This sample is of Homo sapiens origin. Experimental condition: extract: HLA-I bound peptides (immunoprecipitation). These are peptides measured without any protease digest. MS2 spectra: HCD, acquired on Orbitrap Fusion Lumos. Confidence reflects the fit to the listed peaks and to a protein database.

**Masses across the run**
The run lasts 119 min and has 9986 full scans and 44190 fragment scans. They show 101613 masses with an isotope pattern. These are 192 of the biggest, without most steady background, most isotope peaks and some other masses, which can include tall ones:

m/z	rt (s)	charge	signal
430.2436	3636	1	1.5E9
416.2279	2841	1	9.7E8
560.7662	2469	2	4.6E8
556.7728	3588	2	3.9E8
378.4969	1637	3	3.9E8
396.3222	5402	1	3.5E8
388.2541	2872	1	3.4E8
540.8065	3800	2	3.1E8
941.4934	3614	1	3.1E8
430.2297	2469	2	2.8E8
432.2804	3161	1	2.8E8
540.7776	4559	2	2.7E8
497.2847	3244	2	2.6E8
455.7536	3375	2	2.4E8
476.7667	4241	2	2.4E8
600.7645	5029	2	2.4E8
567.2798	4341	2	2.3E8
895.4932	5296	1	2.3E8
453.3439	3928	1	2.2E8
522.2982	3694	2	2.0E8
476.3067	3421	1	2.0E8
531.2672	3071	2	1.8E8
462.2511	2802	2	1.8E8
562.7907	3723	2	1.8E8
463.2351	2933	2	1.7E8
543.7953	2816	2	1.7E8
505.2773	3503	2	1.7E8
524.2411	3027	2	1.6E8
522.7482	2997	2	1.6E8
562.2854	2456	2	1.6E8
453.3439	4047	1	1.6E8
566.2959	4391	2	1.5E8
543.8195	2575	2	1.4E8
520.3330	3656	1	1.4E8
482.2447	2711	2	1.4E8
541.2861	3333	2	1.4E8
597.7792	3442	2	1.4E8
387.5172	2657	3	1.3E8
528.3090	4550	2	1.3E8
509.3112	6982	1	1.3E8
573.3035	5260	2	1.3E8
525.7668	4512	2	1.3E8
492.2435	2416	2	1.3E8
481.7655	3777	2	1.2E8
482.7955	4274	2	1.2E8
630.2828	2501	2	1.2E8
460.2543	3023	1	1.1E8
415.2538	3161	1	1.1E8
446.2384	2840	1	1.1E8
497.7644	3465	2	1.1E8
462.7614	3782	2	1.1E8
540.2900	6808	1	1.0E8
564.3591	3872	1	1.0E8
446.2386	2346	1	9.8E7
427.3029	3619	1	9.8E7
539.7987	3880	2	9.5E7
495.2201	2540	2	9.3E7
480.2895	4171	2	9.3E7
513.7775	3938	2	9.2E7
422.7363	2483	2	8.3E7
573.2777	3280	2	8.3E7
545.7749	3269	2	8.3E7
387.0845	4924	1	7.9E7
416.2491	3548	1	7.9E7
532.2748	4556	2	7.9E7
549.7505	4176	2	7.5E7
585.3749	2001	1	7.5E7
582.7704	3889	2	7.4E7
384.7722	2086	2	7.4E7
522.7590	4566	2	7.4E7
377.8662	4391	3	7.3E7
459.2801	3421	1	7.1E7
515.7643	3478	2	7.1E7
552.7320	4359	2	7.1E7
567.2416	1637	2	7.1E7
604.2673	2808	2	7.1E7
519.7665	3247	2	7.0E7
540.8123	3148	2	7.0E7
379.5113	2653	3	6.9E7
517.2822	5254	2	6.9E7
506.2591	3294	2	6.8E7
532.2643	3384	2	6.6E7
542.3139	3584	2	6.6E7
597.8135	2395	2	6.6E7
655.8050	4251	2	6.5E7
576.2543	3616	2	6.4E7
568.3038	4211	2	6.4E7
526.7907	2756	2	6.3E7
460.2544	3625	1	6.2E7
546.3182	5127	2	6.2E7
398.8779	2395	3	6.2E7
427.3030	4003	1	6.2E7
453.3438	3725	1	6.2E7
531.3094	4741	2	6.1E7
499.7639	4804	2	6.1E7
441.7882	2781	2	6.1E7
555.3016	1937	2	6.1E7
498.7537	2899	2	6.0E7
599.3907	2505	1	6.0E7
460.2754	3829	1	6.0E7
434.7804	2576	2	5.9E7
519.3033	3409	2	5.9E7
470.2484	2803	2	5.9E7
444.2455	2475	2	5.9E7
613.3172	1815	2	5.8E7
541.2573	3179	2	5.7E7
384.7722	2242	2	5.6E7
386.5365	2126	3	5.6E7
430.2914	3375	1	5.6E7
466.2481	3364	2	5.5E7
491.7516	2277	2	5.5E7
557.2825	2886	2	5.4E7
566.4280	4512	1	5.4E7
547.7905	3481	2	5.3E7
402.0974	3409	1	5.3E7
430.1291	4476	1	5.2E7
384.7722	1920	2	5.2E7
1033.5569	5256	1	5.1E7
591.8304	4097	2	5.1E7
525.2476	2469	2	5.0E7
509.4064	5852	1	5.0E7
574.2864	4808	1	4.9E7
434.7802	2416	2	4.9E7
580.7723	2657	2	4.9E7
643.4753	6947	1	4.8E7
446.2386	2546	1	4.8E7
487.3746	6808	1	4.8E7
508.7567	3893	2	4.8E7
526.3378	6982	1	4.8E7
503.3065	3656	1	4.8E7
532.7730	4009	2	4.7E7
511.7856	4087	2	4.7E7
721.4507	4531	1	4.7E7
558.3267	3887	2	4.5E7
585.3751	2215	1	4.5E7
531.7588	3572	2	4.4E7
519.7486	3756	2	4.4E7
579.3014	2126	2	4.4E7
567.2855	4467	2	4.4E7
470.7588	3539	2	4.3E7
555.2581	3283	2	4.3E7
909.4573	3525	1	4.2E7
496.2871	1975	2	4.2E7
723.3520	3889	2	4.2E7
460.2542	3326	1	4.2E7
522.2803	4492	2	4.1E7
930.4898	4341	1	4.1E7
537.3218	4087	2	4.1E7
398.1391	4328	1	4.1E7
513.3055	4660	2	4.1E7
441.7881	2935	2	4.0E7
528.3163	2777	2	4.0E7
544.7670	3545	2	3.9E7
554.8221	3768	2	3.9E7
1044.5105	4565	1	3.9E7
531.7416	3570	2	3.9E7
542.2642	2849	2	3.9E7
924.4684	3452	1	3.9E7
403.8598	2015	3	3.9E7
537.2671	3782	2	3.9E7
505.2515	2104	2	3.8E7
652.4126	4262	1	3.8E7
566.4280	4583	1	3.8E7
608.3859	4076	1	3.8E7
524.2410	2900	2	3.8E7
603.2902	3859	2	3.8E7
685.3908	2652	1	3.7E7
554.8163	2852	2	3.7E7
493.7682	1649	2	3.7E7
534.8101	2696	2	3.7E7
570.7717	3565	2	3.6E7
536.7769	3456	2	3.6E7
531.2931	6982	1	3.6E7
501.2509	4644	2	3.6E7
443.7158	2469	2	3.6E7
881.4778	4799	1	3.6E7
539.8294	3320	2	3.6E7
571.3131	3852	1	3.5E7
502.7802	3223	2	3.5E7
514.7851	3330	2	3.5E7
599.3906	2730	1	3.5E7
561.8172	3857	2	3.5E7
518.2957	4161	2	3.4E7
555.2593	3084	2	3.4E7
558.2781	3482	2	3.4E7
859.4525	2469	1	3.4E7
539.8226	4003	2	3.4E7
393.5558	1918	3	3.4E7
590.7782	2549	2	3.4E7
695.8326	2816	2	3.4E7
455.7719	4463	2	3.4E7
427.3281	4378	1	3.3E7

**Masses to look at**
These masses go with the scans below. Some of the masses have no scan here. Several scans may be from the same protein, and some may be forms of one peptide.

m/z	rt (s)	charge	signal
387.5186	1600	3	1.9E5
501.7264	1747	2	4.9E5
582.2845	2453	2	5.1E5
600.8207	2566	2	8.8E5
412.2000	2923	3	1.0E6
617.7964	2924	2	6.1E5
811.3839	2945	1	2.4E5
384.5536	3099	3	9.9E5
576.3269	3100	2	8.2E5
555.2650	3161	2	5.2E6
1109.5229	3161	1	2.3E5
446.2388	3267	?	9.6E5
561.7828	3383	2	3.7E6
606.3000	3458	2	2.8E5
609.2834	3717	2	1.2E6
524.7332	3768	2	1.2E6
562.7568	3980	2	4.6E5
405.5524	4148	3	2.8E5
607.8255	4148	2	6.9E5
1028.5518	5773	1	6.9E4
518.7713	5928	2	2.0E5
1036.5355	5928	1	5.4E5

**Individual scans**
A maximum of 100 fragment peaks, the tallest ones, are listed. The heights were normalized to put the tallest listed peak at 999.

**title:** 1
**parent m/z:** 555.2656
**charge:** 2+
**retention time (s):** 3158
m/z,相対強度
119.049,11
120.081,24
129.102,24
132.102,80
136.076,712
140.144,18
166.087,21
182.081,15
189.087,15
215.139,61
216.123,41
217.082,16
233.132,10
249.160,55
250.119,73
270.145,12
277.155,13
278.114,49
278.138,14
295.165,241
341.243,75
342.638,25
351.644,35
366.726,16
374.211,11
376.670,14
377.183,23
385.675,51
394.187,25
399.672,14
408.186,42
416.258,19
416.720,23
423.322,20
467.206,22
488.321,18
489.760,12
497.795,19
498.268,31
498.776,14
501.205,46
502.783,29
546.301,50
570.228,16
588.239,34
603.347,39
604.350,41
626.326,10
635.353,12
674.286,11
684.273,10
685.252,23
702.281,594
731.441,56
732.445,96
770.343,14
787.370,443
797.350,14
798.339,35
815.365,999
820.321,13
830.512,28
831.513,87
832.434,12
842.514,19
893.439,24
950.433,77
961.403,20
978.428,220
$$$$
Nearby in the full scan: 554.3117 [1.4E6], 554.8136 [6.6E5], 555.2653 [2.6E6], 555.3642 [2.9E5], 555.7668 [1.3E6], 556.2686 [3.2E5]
Rank 1: NRDDSNLYI
P(correct): 0.99
From: C-1-tetrahydrofolate synthase, cytoplasmic (MTHFD1, P11586)
Labelled peaks: {"132.102": "y1", "136.076": "imm Y", "277.155": "y2-H2O", "295.165": "y2", "342.638": "b6-H2O++", "351.644": "b6++", "399.672": "b7-NH3++", "408.186": "b7++", "501.205": "b4", "570.228": "b5-H2O", "588.239": "b5", "674.286": "a6", "684.273": "b6-H2O", "685.252": "b6-NH3", "702.281": "b6", "787.370": "a7", "797.350": "b7-H2O", "798.339": "b7-NH3", "815.365": "b7", "950.433": "a8", "961.403": "b8-NH3", "978.428": "b8"}

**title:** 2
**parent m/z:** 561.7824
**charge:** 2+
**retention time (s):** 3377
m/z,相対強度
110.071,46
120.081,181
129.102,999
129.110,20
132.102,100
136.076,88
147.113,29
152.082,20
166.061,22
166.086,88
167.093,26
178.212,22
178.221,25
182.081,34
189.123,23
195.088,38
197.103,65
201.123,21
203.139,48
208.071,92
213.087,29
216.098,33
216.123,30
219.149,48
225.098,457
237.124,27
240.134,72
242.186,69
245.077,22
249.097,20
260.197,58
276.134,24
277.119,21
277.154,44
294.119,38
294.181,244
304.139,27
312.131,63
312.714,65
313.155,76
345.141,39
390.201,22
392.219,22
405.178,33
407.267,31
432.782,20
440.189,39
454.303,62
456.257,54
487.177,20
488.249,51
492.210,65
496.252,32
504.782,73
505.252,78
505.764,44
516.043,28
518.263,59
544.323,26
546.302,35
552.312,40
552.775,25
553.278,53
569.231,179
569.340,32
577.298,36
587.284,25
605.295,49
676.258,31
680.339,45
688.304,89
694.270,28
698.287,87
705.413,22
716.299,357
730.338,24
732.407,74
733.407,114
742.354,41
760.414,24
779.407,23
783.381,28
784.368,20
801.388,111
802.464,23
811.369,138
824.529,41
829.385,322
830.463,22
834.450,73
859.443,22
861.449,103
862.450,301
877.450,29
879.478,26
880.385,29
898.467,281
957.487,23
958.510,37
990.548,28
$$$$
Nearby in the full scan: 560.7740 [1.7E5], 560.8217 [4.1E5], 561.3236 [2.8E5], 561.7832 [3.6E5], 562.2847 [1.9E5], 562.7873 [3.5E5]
Rank 1: SHSQEFLKF
P(correct): 0.99
From: Protein transport protein Sec16B (SEC16B, Q96JE7)
Labelled peaks: {"110.071": "imm H", "120.081": "imm F", "166.086": "y1", "197.103": "a2", "225.098": "b2", "277.154": "y2-NH3", "294.119": "b3-H2O", "294.181": "y2", "312.131": "b3", "345.141": "SQE internal", "390.201": "EFL internal", "405.178": "QEF internal", "407.267": "y3", "440.189": "b4", "492.210": "SQEF internal", "518.263": "y8++", "552.775": "prec-H2O++", "569.231": "b5", "688.304": "a6", "698.287": "b6-H2O", "716.299": "b6", "801.388": "a7", "811.369": "b7-H2O", "829.385": "b7", "898.467": "y7", "957.487": "b8"}

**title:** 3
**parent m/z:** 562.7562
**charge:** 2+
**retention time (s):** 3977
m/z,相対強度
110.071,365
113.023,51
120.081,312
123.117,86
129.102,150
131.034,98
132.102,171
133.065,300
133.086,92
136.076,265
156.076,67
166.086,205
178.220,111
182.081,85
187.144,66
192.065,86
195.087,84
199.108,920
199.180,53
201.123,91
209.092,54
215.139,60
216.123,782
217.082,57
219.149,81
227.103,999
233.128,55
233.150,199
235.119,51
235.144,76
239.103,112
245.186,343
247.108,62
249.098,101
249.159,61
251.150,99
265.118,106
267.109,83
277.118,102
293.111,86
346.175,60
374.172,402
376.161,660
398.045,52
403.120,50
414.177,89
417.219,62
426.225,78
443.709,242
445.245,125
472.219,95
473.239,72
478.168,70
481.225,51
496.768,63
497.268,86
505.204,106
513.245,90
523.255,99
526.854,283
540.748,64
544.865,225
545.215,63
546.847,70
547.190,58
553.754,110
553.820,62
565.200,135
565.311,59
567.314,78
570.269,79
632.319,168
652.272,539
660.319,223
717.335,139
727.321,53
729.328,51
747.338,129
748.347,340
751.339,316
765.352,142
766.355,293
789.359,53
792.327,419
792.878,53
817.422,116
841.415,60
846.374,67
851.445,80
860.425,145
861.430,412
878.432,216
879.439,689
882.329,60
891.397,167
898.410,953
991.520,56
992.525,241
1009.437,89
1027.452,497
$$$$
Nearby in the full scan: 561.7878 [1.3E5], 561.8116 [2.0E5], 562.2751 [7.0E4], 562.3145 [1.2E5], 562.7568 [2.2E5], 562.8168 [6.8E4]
Rank 1: PEFVFEHGY
P(correct): 0.99
From: Zinc finger protein 64 (ZFP64, Q9NTW7)
Labelled peaks: {"110.071": "imm H", "120.081": "imm F", "136.076": "imm Y", "182.081": "y1", "195.087": "HG internal", "199.108": "a2", "209.092": "b2-H2O", "227.103": "b2", "239.103": "y2", "249.098": "EH-H2O internal", "267.109": "EH internal", "277.118": "EF internal", "346.175": "a3", "374.172": "b3", "376.161": "y3", "414.177": "FEH internal", "443.709": "b7++", "445.245": "a4", "472.219": "b8++", "473.239": "b4", "505.204": "y4", "513.245": "VFEH internal", "523.255": "EFVF internal", "553.754": "prec-H2O++", "652.272": "y5", "751.339": "y6", "898.410": "y7", "1009.437": "y8-H2O", "1027.452": "y8"}

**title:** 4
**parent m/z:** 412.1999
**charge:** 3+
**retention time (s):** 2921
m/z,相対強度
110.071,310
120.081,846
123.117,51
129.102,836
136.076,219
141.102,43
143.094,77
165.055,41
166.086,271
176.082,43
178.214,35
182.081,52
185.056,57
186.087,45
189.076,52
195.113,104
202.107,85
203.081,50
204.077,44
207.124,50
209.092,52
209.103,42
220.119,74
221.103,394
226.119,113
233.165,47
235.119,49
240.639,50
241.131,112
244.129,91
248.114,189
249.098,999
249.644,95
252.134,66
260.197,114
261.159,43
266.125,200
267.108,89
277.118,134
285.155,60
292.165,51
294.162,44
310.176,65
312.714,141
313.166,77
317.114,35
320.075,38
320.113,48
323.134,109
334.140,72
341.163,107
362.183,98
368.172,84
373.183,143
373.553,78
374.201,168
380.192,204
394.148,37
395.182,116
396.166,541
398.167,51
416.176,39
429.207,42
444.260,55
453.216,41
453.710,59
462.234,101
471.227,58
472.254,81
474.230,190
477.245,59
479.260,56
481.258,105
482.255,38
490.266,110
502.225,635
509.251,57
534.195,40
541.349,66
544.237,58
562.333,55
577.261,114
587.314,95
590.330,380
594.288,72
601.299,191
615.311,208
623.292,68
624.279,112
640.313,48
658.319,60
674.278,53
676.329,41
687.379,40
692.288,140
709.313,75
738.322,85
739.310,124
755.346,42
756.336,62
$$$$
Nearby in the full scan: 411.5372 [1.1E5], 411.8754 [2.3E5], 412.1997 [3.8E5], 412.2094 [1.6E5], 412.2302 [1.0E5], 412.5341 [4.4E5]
Rank 1: QHFLDDKGQF
P(correct): 0.99
From: Cytochrome P450 2A7 (CYP2A7, P20853)
Labelled peaks: {"110.071": "imm H", "120.081": "imm F", "166.086": "y1", "248.114": "b2-H2O", "249.098": "b2-NH3", "266.125": "b2", "277.118": "y2-NH3", "334.140": "y3-NH3", "395.182": "b3-H2O", "396.166": "b3-NH3", "416.176": "DDKG internal", "429.207": "DKGQ internal", "462.234": "y4-NH3", "471.227": "b8++", "479.260": "y4", "509.251": "b4-NH3", "577.261": "y5-NH3", "594.288": "y5", "623.292": "b5-H2O", "624.279": "b5-NH3", "692.288": "y6-NH3", "709.313": "y6", "738.322": "b6-H2O", "739.310": "b6-NH3", "756.336": "b6"}

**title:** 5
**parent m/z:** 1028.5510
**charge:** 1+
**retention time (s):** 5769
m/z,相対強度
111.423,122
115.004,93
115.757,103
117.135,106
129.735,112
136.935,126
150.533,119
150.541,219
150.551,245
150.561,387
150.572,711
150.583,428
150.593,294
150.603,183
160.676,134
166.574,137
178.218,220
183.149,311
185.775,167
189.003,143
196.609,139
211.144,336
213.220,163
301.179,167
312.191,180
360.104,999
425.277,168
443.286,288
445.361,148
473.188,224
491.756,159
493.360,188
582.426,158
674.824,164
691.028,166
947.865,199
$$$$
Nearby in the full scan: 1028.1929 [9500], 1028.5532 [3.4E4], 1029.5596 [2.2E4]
Rank 1: DEDILPLTL
P(correct): 0.85
From: 52 kDa repressor of the inhibitor of the protein kinase (THAP12, O43422)
Labelled peaks: {"312.191": "PLT internal", "360.104": "b3", "425.277": "y4-H2O", "443.286": "y4", "473.188": "b4"}

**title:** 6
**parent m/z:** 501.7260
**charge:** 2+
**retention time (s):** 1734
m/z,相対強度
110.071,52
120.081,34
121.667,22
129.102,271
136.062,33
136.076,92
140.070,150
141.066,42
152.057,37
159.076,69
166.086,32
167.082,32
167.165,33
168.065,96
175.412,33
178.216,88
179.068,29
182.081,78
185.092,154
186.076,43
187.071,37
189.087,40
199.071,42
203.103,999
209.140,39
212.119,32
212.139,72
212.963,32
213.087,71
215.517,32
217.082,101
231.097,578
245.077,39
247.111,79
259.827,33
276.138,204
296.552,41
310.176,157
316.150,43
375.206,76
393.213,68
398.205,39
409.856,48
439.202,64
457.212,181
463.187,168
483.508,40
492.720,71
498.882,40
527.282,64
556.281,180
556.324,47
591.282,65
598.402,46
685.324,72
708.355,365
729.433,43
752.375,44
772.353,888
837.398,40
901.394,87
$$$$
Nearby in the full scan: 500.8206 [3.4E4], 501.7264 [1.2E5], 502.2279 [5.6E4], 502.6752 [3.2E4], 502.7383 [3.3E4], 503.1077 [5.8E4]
Rank 1: TESEVM[Oxidation]KY
P(correct): 0.99
From: C-1-tetrahydrofolate synthase, cytoplasmic (MTHFD1, P11586)
Labelled peaks: {"136.076": "imm Y", "182.081": "y1", "189.087": "ES-CO internal", "199.071": "ES-H2O internal", "203.103": "a2", "213.087": "b2-H2O", "217.082": "ES internal", "231.097": "b2", "247.111": "VM[Oxidation] internal", "276.138": "M[Oxidation]K internal", "310.176": "y2", "316.150": "SEV internal", "375.206": "VM[Oxidation]K internal", "393.213": "y3-CH4SO", "439.202": "y3-H2O", "457.212": "y3", "463.187": "SEVM[Oxidation] internal", "492.720": "prec-H2O++", "556.281": "y4", "685.324": "y5", "708.355": "y6-CH4SO", "772.353": "y6", "837.398": "y7-CH4SO", "901.394": "y7"}

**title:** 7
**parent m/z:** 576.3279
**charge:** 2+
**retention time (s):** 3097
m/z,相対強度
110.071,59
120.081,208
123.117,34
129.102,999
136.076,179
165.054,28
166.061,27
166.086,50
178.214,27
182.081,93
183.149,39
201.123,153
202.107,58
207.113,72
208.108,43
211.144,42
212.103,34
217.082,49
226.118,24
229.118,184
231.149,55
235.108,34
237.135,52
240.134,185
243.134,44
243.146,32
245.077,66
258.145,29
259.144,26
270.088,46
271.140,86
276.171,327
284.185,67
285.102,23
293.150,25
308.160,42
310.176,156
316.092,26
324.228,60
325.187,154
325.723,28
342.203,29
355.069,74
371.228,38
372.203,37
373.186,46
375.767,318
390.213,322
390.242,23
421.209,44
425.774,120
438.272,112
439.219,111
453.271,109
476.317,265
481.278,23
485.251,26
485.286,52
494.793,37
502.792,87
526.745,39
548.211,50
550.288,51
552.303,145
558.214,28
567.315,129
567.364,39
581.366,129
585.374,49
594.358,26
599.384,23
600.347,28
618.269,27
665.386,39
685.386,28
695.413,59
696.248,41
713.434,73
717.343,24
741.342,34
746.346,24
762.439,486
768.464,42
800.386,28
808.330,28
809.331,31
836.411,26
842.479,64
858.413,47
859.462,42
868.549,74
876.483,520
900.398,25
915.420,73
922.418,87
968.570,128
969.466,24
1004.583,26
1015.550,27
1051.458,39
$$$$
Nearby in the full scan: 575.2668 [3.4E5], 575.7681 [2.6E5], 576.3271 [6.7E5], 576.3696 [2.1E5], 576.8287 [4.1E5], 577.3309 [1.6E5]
Rank 1: FKNPIIEKY
P(correct): 0.99
From: 2'-5'-oligoadenylate synthase 1 (OAS1, P00973)
Labelled peaks: {"120.081": "imm F", "136.076": "imm Y", "182.081": "y1", "259.144": "b2-NH3", "276.171": "b2", "293.150": "y2-NH3", "310.176": "y2", "324.228": "PII internal", "325.187": "NPI internal", "371.228": "IEK internal", "372.203": "b3-H2O", "373.186": "b3-NH3", "390.213": "b3", "421.209": "y3-H2O", "438.272": "NPII internal", "439.219": "y3", "453.271": "PIIE internal", "502.792": "y8++", "552.303": "y4", "581.366": "PIIEK internal", "600.347": "b5", "665.386": "y5", "713.434": "b6", "762.439": "y6", "842.479": "b7", "859.462": "y7-NH3", "876.483": "y7", "1004.583": "y8"}

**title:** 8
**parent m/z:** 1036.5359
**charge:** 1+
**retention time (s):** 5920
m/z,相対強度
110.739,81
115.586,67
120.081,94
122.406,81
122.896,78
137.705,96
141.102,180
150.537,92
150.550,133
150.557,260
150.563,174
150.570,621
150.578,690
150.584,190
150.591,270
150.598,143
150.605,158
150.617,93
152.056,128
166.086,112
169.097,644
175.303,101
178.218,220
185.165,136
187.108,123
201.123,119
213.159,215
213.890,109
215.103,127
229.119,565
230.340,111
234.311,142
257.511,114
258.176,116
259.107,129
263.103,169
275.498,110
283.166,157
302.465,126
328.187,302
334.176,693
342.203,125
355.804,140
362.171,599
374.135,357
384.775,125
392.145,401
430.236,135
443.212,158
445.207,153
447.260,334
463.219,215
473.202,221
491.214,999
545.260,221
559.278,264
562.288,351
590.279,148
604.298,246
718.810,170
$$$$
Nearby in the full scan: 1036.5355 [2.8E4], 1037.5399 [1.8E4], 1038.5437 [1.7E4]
Rank 1: VEFDVLPAF
P(correct): 0.99
From: 2'-5'-oligoadenylate synthase 1 (OAS1, P00973)
Labelled peaks: {"120.081": "imm F", "166.086": "y1", "201.123": "a2", "229.119": "b2", "328.187": "DVL internal", "334.176": "y3", "362.171": "FDV internal", "374.135": "EFD-H2O internal", "392.145": "EFD internal", "447.260": "y4", "463.219": "a4", "473.202": "b4-H2O", "491.214": "b4", "562.288": "a5", "590.279": "b5"}

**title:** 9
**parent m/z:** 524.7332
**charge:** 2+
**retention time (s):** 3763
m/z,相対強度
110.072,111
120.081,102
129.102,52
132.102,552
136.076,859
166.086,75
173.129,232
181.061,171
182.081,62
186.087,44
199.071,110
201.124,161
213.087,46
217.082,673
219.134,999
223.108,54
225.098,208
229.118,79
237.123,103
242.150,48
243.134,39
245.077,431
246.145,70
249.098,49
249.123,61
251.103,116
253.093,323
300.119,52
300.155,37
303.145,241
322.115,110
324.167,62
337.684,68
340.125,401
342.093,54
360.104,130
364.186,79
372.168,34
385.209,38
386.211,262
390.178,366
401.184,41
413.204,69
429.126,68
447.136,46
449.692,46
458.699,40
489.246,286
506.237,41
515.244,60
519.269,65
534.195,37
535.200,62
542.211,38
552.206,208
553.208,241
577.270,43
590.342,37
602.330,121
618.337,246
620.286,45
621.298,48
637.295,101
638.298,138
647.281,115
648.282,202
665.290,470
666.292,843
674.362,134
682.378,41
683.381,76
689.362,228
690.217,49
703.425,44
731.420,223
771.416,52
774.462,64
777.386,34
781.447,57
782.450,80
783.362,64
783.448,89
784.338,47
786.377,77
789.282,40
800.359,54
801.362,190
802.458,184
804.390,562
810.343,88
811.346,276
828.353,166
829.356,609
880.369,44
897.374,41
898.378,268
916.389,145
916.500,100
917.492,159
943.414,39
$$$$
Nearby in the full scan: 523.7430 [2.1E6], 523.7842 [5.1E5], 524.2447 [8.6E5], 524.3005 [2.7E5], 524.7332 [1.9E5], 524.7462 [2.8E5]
Rank 1: DEDSLVSHF
P(correct): 0.99
From: Nuclear pore complex protein Nup98-Nup96 (NUP98, P52948)
Labelled peaks: {"110.072": "imm H", "120.081": "imm F", "166.086": "y1", "217.082": "a2", "245.077": "b2", "303.145": "y2", "324.167": "VSH internal", "342.093": "b3-H2O", "360.104": "b3", "372.168": "y3-H2O", "390.178": "y3", "429.126": "b4-H2O", "447.136": "b4", "489.246": "y4", "542.211": "b5-H2O", "602.330": "y5", "689.362": "y6", "786.377": "y7-H2O", "804.390": "y7"}

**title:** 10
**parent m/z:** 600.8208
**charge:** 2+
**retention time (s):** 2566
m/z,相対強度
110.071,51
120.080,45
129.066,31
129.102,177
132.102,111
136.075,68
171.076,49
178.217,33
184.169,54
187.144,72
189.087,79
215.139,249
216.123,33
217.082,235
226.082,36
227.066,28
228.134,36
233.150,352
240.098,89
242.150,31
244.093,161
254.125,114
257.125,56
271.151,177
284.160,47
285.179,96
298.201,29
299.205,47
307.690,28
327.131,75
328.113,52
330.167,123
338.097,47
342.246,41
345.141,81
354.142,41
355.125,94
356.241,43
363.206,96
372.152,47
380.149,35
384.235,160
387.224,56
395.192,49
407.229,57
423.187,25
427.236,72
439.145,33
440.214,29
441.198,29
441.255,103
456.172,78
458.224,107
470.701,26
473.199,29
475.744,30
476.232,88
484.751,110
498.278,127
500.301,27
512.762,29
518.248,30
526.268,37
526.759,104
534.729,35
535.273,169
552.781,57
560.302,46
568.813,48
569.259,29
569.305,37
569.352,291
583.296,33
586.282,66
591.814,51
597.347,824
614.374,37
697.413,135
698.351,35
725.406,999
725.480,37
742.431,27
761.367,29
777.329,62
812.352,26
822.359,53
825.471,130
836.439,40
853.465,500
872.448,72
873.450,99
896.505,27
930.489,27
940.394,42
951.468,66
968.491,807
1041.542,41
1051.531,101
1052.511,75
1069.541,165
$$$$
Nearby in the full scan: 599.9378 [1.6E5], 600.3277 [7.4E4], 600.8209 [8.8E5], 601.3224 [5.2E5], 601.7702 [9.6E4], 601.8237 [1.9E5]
Rank 1: NRIGGVQQDTI
P(correct): 0.99
From: Prohibitin-2 (PHB2, Q99623)
Labelled peaks: {"132.102": "y1", "189.087": "DT-CO internal", "215.139": "y2-H2O", "217.082": "DT internal", "228.134": "VQ internal", "233.150": "y2", "244.093": "QD internal", "254.125": "b2-NH3", "257.125": "QQ internal", "271.151": "b2", "327.131": "QDT-H2O internal", "330.167": "y3-H2O", "345.141": "QDT internal", "356.241": "a3", "363.206": "b7++", "372.152": "QQD internal", "384.235": "b3", "427.236": "b8++", "441.255": "b4", "458.224": "y4-H2O", "473.199": "QQDT internal", "475.744": "b9-H2O++", "476.232": "y4", "484.751": "b9++", "498.278": "b5", "526.268": "b10-H2O++", "526.759": "b10-NH3++", "535.273": "b10++", "569.352": "a6", "586.282": "y5-H2O", "591.814": "prec-H2O++", "597.347": "b6", "697.413": "a7", "725.406": "b7", "825.471": "a8", "836.439": "b8-NH3", "853.465": "b8", "930.489": "y9", "951.468": "b9-NH3", "968.491": "b9", "1041.542": "a10", "1051.531": "b10-H2O", "1052.511": "b10-NH3", "1069.541": "b10"}

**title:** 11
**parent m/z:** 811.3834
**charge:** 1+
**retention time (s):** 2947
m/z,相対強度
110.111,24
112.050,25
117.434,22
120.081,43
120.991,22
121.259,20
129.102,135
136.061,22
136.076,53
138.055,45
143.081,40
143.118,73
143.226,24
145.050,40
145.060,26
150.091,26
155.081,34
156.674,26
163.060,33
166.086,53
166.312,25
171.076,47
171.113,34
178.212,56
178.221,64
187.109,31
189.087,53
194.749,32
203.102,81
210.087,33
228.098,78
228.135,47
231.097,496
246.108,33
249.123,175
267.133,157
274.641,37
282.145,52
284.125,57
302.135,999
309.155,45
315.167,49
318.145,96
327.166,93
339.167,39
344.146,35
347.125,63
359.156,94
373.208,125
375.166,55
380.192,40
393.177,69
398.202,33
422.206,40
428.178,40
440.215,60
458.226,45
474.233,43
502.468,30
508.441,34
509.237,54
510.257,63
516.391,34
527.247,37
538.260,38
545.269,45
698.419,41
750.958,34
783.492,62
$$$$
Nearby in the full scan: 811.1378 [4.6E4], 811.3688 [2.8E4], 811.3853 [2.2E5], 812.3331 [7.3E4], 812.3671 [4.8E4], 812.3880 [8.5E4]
Rank 1: TEAVGSTF
P(correct): 0.99
From: Alpha-1-antiproteinase (SERPINA1, P34955, Bos taurus), a common contaminant
Labelled peaks: {"120.081": "imm F", "143.118": "AV-CO internal", "145.060": "GS internal", "166.086": "y1", "171.076": "ST-H2O internal", "171.113": "AV internal", "189.087": "ST internal", "203.102": "a2", "228.098": "GST-H2O internal", "228.135": "AVG internal", "231.097": "b2", "246.108": "GST internal", "249.123": "y2-H2O", "267.133": "y2", "302.135": "b3", "315.167": "AVGS internal", "393.177": "y4-H2O", "440.215": "b5-H2O", "458.226": "b5", "510.257": "y5", "527.247": "b6-H2O"}

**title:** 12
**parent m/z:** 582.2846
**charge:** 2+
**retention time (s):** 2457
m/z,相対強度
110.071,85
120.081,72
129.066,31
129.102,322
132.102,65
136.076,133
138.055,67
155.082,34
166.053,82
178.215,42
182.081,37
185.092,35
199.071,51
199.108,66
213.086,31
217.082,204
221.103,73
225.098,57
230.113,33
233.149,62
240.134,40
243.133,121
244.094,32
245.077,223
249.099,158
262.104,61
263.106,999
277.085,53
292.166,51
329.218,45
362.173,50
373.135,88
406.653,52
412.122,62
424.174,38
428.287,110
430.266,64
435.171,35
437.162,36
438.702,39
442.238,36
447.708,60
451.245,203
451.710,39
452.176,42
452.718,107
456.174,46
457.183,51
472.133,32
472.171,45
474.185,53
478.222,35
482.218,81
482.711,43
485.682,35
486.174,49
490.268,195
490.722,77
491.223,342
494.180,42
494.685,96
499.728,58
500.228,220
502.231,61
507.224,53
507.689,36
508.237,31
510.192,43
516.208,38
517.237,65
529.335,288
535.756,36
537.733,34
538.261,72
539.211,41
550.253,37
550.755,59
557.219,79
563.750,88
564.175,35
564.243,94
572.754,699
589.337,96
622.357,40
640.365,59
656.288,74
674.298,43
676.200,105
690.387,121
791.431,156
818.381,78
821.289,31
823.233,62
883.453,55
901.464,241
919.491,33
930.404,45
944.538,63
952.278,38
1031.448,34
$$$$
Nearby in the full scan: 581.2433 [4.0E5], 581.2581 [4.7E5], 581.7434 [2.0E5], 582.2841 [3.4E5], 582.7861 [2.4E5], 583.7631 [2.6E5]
Rank 1: DEQTTVKVPM[Oxidation]
P(correct): 0.99
From: Alpha-1-antiproteinase (SERPINA1, P34955, Bos taurus), a common contaminant
Labelled peaks: {"166.053": "y1", "199.108": "y2-CH4SO", "217.082": "a2", "245.077": "b2", "263.106": "y2", "329.218": "TVK internal", "362.173": "y3", "373.135": "b3", "428.287": "TVKV internal", "430.266": "TTVK internal", "451.245": "y8-H2O++", "456.174": "b4-H2O", "474.185": "b4", "490.268": "y4", "557.219": "b5-H2O", "589.337": "y5", "656.288": "b6-H2O", "674.298": "b6", "690.387": "y6", "791.431": "y7", "883.453": "b8-H2O", "901.464": "b8", "919.491": "y8"}

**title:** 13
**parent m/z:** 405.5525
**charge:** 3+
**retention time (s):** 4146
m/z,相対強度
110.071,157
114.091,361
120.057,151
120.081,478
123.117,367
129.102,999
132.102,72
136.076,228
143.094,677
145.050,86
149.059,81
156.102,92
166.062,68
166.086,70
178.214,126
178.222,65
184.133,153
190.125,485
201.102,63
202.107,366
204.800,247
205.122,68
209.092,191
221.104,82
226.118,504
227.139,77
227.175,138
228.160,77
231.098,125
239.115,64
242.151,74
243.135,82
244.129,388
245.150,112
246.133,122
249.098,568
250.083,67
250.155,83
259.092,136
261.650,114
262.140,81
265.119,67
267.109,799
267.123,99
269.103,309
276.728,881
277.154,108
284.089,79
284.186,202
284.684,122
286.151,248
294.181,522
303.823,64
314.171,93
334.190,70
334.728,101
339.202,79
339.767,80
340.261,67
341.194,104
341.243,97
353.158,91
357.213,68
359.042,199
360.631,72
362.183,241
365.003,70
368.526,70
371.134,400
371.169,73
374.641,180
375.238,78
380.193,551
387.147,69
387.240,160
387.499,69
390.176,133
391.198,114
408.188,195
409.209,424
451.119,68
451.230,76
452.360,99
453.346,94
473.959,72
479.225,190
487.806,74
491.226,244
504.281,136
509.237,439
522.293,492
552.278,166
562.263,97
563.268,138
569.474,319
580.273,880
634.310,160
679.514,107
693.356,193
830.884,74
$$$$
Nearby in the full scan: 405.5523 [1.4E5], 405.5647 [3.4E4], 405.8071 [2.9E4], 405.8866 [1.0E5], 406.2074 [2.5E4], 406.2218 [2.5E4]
Rank 1: EHIEALLDKF
P(correct): 0.99
From: Serine/threonine-protein kinase B-raf (BRAF, P15056)
Labelled peaks: {"110.071": "imm H", "120.081": "imm F", "166.086": "y1", "239.115": "a2", "249.098": "b2-H2O", "261.650": "y4++", "267.109": "b2", "277.154": "y2-NH3", "294.181": "y2", "314.171": "IEA internal", "357.213": "LDK internal", "362.183": "b3-H2O", "380.193": "b3", "391.198": "y3-H2O", "409.209": "y3", "451.230": "HIEA internal", "491.226": "b4-H2O", "504.281": "y4-H2O", "509.237": "b4", "522.293": "y4", "552.278": "a5", "562.263": "b5-H2O", "580.273": "b5", "693.356": "b6"}

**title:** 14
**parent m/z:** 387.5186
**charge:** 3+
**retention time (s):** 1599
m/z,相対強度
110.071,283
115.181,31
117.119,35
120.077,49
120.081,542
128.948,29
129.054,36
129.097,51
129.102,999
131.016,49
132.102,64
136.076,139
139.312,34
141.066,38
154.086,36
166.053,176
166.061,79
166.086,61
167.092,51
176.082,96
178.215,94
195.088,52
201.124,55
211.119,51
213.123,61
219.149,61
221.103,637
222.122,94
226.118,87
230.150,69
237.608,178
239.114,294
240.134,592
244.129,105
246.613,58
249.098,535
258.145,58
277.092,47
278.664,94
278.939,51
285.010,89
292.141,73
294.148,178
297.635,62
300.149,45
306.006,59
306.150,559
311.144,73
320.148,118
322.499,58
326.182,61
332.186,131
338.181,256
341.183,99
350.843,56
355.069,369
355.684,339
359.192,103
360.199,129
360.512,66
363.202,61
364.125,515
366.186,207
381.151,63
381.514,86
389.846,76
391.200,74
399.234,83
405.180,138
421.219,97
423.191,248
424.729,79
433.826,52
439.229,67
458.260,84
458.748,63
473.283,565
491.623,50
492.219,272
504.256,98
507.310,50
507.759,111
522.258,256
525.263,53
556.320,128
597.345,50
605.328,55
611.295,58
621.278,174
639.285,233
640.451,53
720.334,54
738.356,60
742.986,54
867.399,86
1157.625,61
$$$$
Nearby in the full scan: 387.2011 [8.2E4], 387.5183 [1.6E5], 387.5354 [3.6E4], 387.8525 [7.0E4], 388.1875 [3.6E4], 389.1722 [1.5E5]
Rank 1: [Gln->pyro-Glu]-QHDKFVEKM[Oxidation]
P(correct): 0.99
From: Protein diaphanous homolog 2 (DIAPH2, O60879)
Labelled peaks: {"110.071": "imm H", "120.081": "imm F", "166.053": "y1", "221.103": "a2", "230.150": "y2-CH4SO", "237.608": "b4-H2O++", "246.613": "b4++", "249.098": "b2", "294.148": "y2", "311.144": "b5-H2O++", "320.148": "b5++", "359.192": "y3-CH4SO", "364.125": "b3", "366.186": "prec-CH4SO+++", "381.514": "prec-H2O+++", "391.200": "DKF internal", "405.180": "y3-H2O", "423.191": "y3", "458.260": "y4-CH4SO", "492.219": "b4", "522.258": "y4", "605.328": "y5-CH4SO", "611.295": "a5", "621.278": "b5-H2O", "639.285": "b5", "738.356": "b6", "867.399": "b7"}

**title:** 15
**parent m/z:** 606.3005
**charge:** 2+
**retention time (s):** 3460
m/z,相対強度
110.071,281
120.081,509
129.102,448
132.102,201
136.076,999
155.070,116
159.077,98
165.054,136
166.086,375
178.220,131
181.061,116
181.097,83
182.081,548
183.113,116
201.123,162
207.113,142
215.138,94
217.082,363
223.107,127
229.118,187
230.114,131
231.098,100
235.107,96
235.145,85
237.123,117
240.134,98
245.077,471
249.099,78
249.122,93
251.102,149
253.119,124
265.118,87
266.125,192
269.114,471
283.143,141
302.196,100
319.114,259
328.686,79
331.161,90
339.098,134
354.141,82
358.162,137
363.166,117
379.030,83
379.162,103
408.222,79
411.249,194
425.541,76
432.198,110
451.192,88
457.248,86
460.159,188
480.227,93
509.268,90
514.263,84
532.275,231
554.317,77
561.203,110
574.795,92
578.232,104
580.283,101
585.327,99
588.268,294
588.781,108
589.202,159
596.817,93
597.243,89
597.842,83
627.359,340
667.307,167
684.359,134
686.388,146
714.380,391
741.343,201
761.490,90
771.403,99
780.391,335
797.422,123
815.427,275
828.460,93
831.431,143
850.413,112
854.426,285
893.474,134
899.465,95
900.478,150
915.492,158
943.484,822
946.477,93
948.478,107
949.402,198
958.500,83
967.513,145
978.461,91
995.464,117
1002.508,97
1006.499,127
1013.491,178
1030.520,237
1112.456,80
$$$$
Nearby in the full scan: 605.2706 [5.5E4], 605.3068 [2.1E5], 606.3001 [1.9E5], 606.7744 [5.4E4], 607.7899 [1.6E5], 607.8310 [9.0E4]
Rank 1: DELRSLTQSY
P(correct): 0.99
From: Nuclear pore complex protein Nup98-Nup96 (NUP98, P52948)
Labelled peaks: {"136.076": "imm Y", "182.081": "y1", "217.082": "a2", "245.077": "b2", "251.102": "y2-H2O", "269.114": "y2", "358.162": "b3", "379.162": "y3-H2O", "408.222": "b7++", "514.263": "b4", "686.388": "a6", "714.380": "b6", "797.422": "b7-H2O", "815.427": "b7", "915.492": "a8", "943.484": "b8", "967.513": "y8", "1013.491": "b9-NH3", "1030.520": "b9"}

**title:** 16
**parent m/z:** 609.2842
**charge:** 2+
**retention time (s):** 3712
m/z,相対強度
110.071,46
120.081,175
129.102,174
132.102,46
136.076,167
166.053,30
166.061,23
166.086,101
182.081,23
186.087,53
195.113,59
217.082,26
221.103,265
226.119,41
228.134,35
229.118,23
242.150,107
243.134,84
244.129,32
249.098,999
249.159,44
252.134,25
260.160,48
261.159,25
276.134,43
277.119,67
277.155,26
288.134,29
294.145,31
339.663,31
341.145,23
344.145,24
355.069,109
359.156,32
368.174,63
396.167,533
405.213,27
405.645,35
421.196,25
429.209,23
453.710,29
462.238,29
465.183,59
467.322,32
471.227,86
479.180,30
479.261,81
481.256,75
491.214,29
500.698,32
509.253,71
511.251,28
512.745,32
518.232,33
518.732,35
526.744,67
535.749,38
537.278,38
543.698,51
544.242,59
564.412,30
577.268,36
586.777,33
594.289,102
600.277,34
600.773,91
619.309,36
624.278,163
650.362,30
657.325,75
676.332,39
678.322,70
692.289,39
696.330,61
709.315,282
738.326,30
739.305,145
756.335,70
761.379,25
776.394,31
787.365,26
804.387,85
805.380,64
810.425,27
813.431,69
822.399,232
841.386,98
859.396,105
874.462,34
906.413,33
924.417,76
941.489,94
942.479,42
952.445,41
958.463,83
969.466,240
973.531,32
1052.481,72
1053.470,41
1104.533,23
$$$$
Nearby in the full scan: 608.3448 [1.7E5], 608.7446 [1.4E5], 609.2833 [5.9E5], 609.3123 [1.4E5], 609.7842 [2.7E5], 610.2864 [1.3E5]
Against scan 4, the neutral mass is about 17.02 Da lighter. Shared peaks include that scan's y1, y4, y5 and y6. Shifted by that mass: that scan's b2 to 249.098, b6 to 739.305.
Rank 1: [Gln->pyro-Glu]-QHFLDDKGQF
P(correct): 0.99
From: Cytochrome P450 2A7 (CYP2A7, P20853)
Labelled peaks: {"110.071": "imm H", "120.081": "imm F", "166.086": "y1", "186.087": "GQ internal", "221.103": "a2", "229.118": "LD internal", "244.129": "DK internal", "249.098": "b2", "261.159": "FL internal", "276.134": "y2-H2O", "277.119": "y2-NH3", "294.145": "y2", "344.145": "LDD internal", "359.156": "DDK internal", "368.174": "a3", "396.167": "b3", "429.209": "DKGQ internal", "453.710": "b8-H2O++", "462.238": "y4-NH3", "479.261": "y4", "481.256": "a4", "491.214": "FLDD internal", "509.253": "b4", "518.232": "b9-NH3++", "518.732": "b9-NH3++ iso1", "526.744": "b9++", "577.268": "y5-NH3", "594.289": "y5", "600.277": "prec-H2O++", "600.773": "prec-NH3++", "624.278": "b5", "692.289": "y6-NH3", "709.315": "y6", "739.305": "b6", "804.387": "y7-H2O", "805.380": "y7-NH3", "822.399": "y7", "906.413": "b8-H2O", "924.417": "b8", "952.445": "y8-NH3", "969.466": "y8", "1052.481": "b9"}
Looks chimeric with: IYQYIQSRF, 2+, precursor 609.32. Ions: b2 277.155, b3 405.213, y4 537.278, y5 650.362, y6 813.431, y7 941.489

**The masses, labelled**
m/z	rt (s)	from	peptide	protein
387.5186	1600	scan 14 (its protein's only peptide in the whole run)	[Gln->pyro-Glu]-QHDKFVEKM[Oxidation]	DIAPH2 (rests on one peptide)
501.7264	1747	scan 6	TESEVM[Oxidation]KY	MTHFD1
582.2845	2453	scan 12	DEQTTVKVPM[Oxidation]	SERPINA1 of Bos taurus, a contaminant
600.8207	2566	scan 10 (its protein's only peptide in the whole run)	NRIGGVQQDTI	PHB2 (rests on one peptide)
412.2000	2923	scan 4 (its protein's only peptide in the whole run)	QHFLDDKGQF	CYP2A7 (rests on one peptide)
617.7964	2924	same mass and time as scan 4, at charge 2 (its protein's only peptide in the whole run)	QHFLDDKGQF	CYP2A7 (rests on one peptide)
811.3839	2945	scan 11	TEAVGSTF	SERPINA1 of Bos taurus, a contaminant
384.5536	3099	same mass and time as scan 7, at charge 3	FKNPIIEKY	OAS1
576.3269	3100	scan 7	FKNPIIEKY	OAS1
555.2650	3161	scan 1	NRDDSNLYI	MTHFD1
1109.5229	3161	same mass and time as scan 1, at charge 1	NRDDSNLYI	MTHFD1
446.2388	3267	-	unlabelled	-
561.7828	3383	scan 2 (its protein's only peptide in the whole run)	SHSQEFLKF	SEC16B (rests on one peptide)
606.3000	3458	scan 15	DELRSLTQSY	NUP98
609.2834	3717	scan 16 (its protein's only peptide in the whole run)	[Gln->pyro-Glu]-QHFLDDKGQF	CYP2A7 (rests on one peptide)
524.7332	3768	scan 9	DEDSLVSHF	NUP98
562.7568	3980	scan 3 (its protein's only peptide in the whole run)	PEFVFEHGY	ZFP64 (rests on one peptide)
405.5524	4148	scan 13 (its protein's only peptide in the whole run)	EHIEALLDKF	BRAF (rests on one peptide)
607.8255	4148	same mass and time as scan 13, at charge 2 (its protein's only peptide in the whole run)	EHIEALLDKF	BRAF (rests on one peptide)
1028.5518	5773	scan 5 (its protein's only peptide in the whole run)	DEDILPLTL	THAP12 (rests on one peptide)
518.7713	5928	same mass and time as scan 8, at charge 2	VEFDVLPAF	OAS1
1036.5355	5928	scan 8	VEFDVLPAF	OAS1

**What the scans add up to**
- Scans 1 and 6: 2 peptides of C-1-tetrahydrofolate synthase, cytoplasmic (MTHFD1, P11586). These scans cover residues 45-53 and 77-84 of its 935 residues.
- Scans 7 and 8: 2 peptides of 2'-5'-oligoadenylate synthase 1 (OAS1, P00973). These scans cover residues 145-153 and 278-286 of its 400 residues.
- Scans 9 and 15: 2 peptides of Nuclear pore complex protein Nup98-Nup96 (NUP98, P52948). These scans cover residues 650-658 and 1799-1808 of its 1817 residues.
- Scans 11 and 12: 2 peptides of Alpha-1-antiproteinase (SERPINA1, P34955, Bos taurus), a common contaminant. These scans cover residues 233-242 and 367-374 of its 416 residues.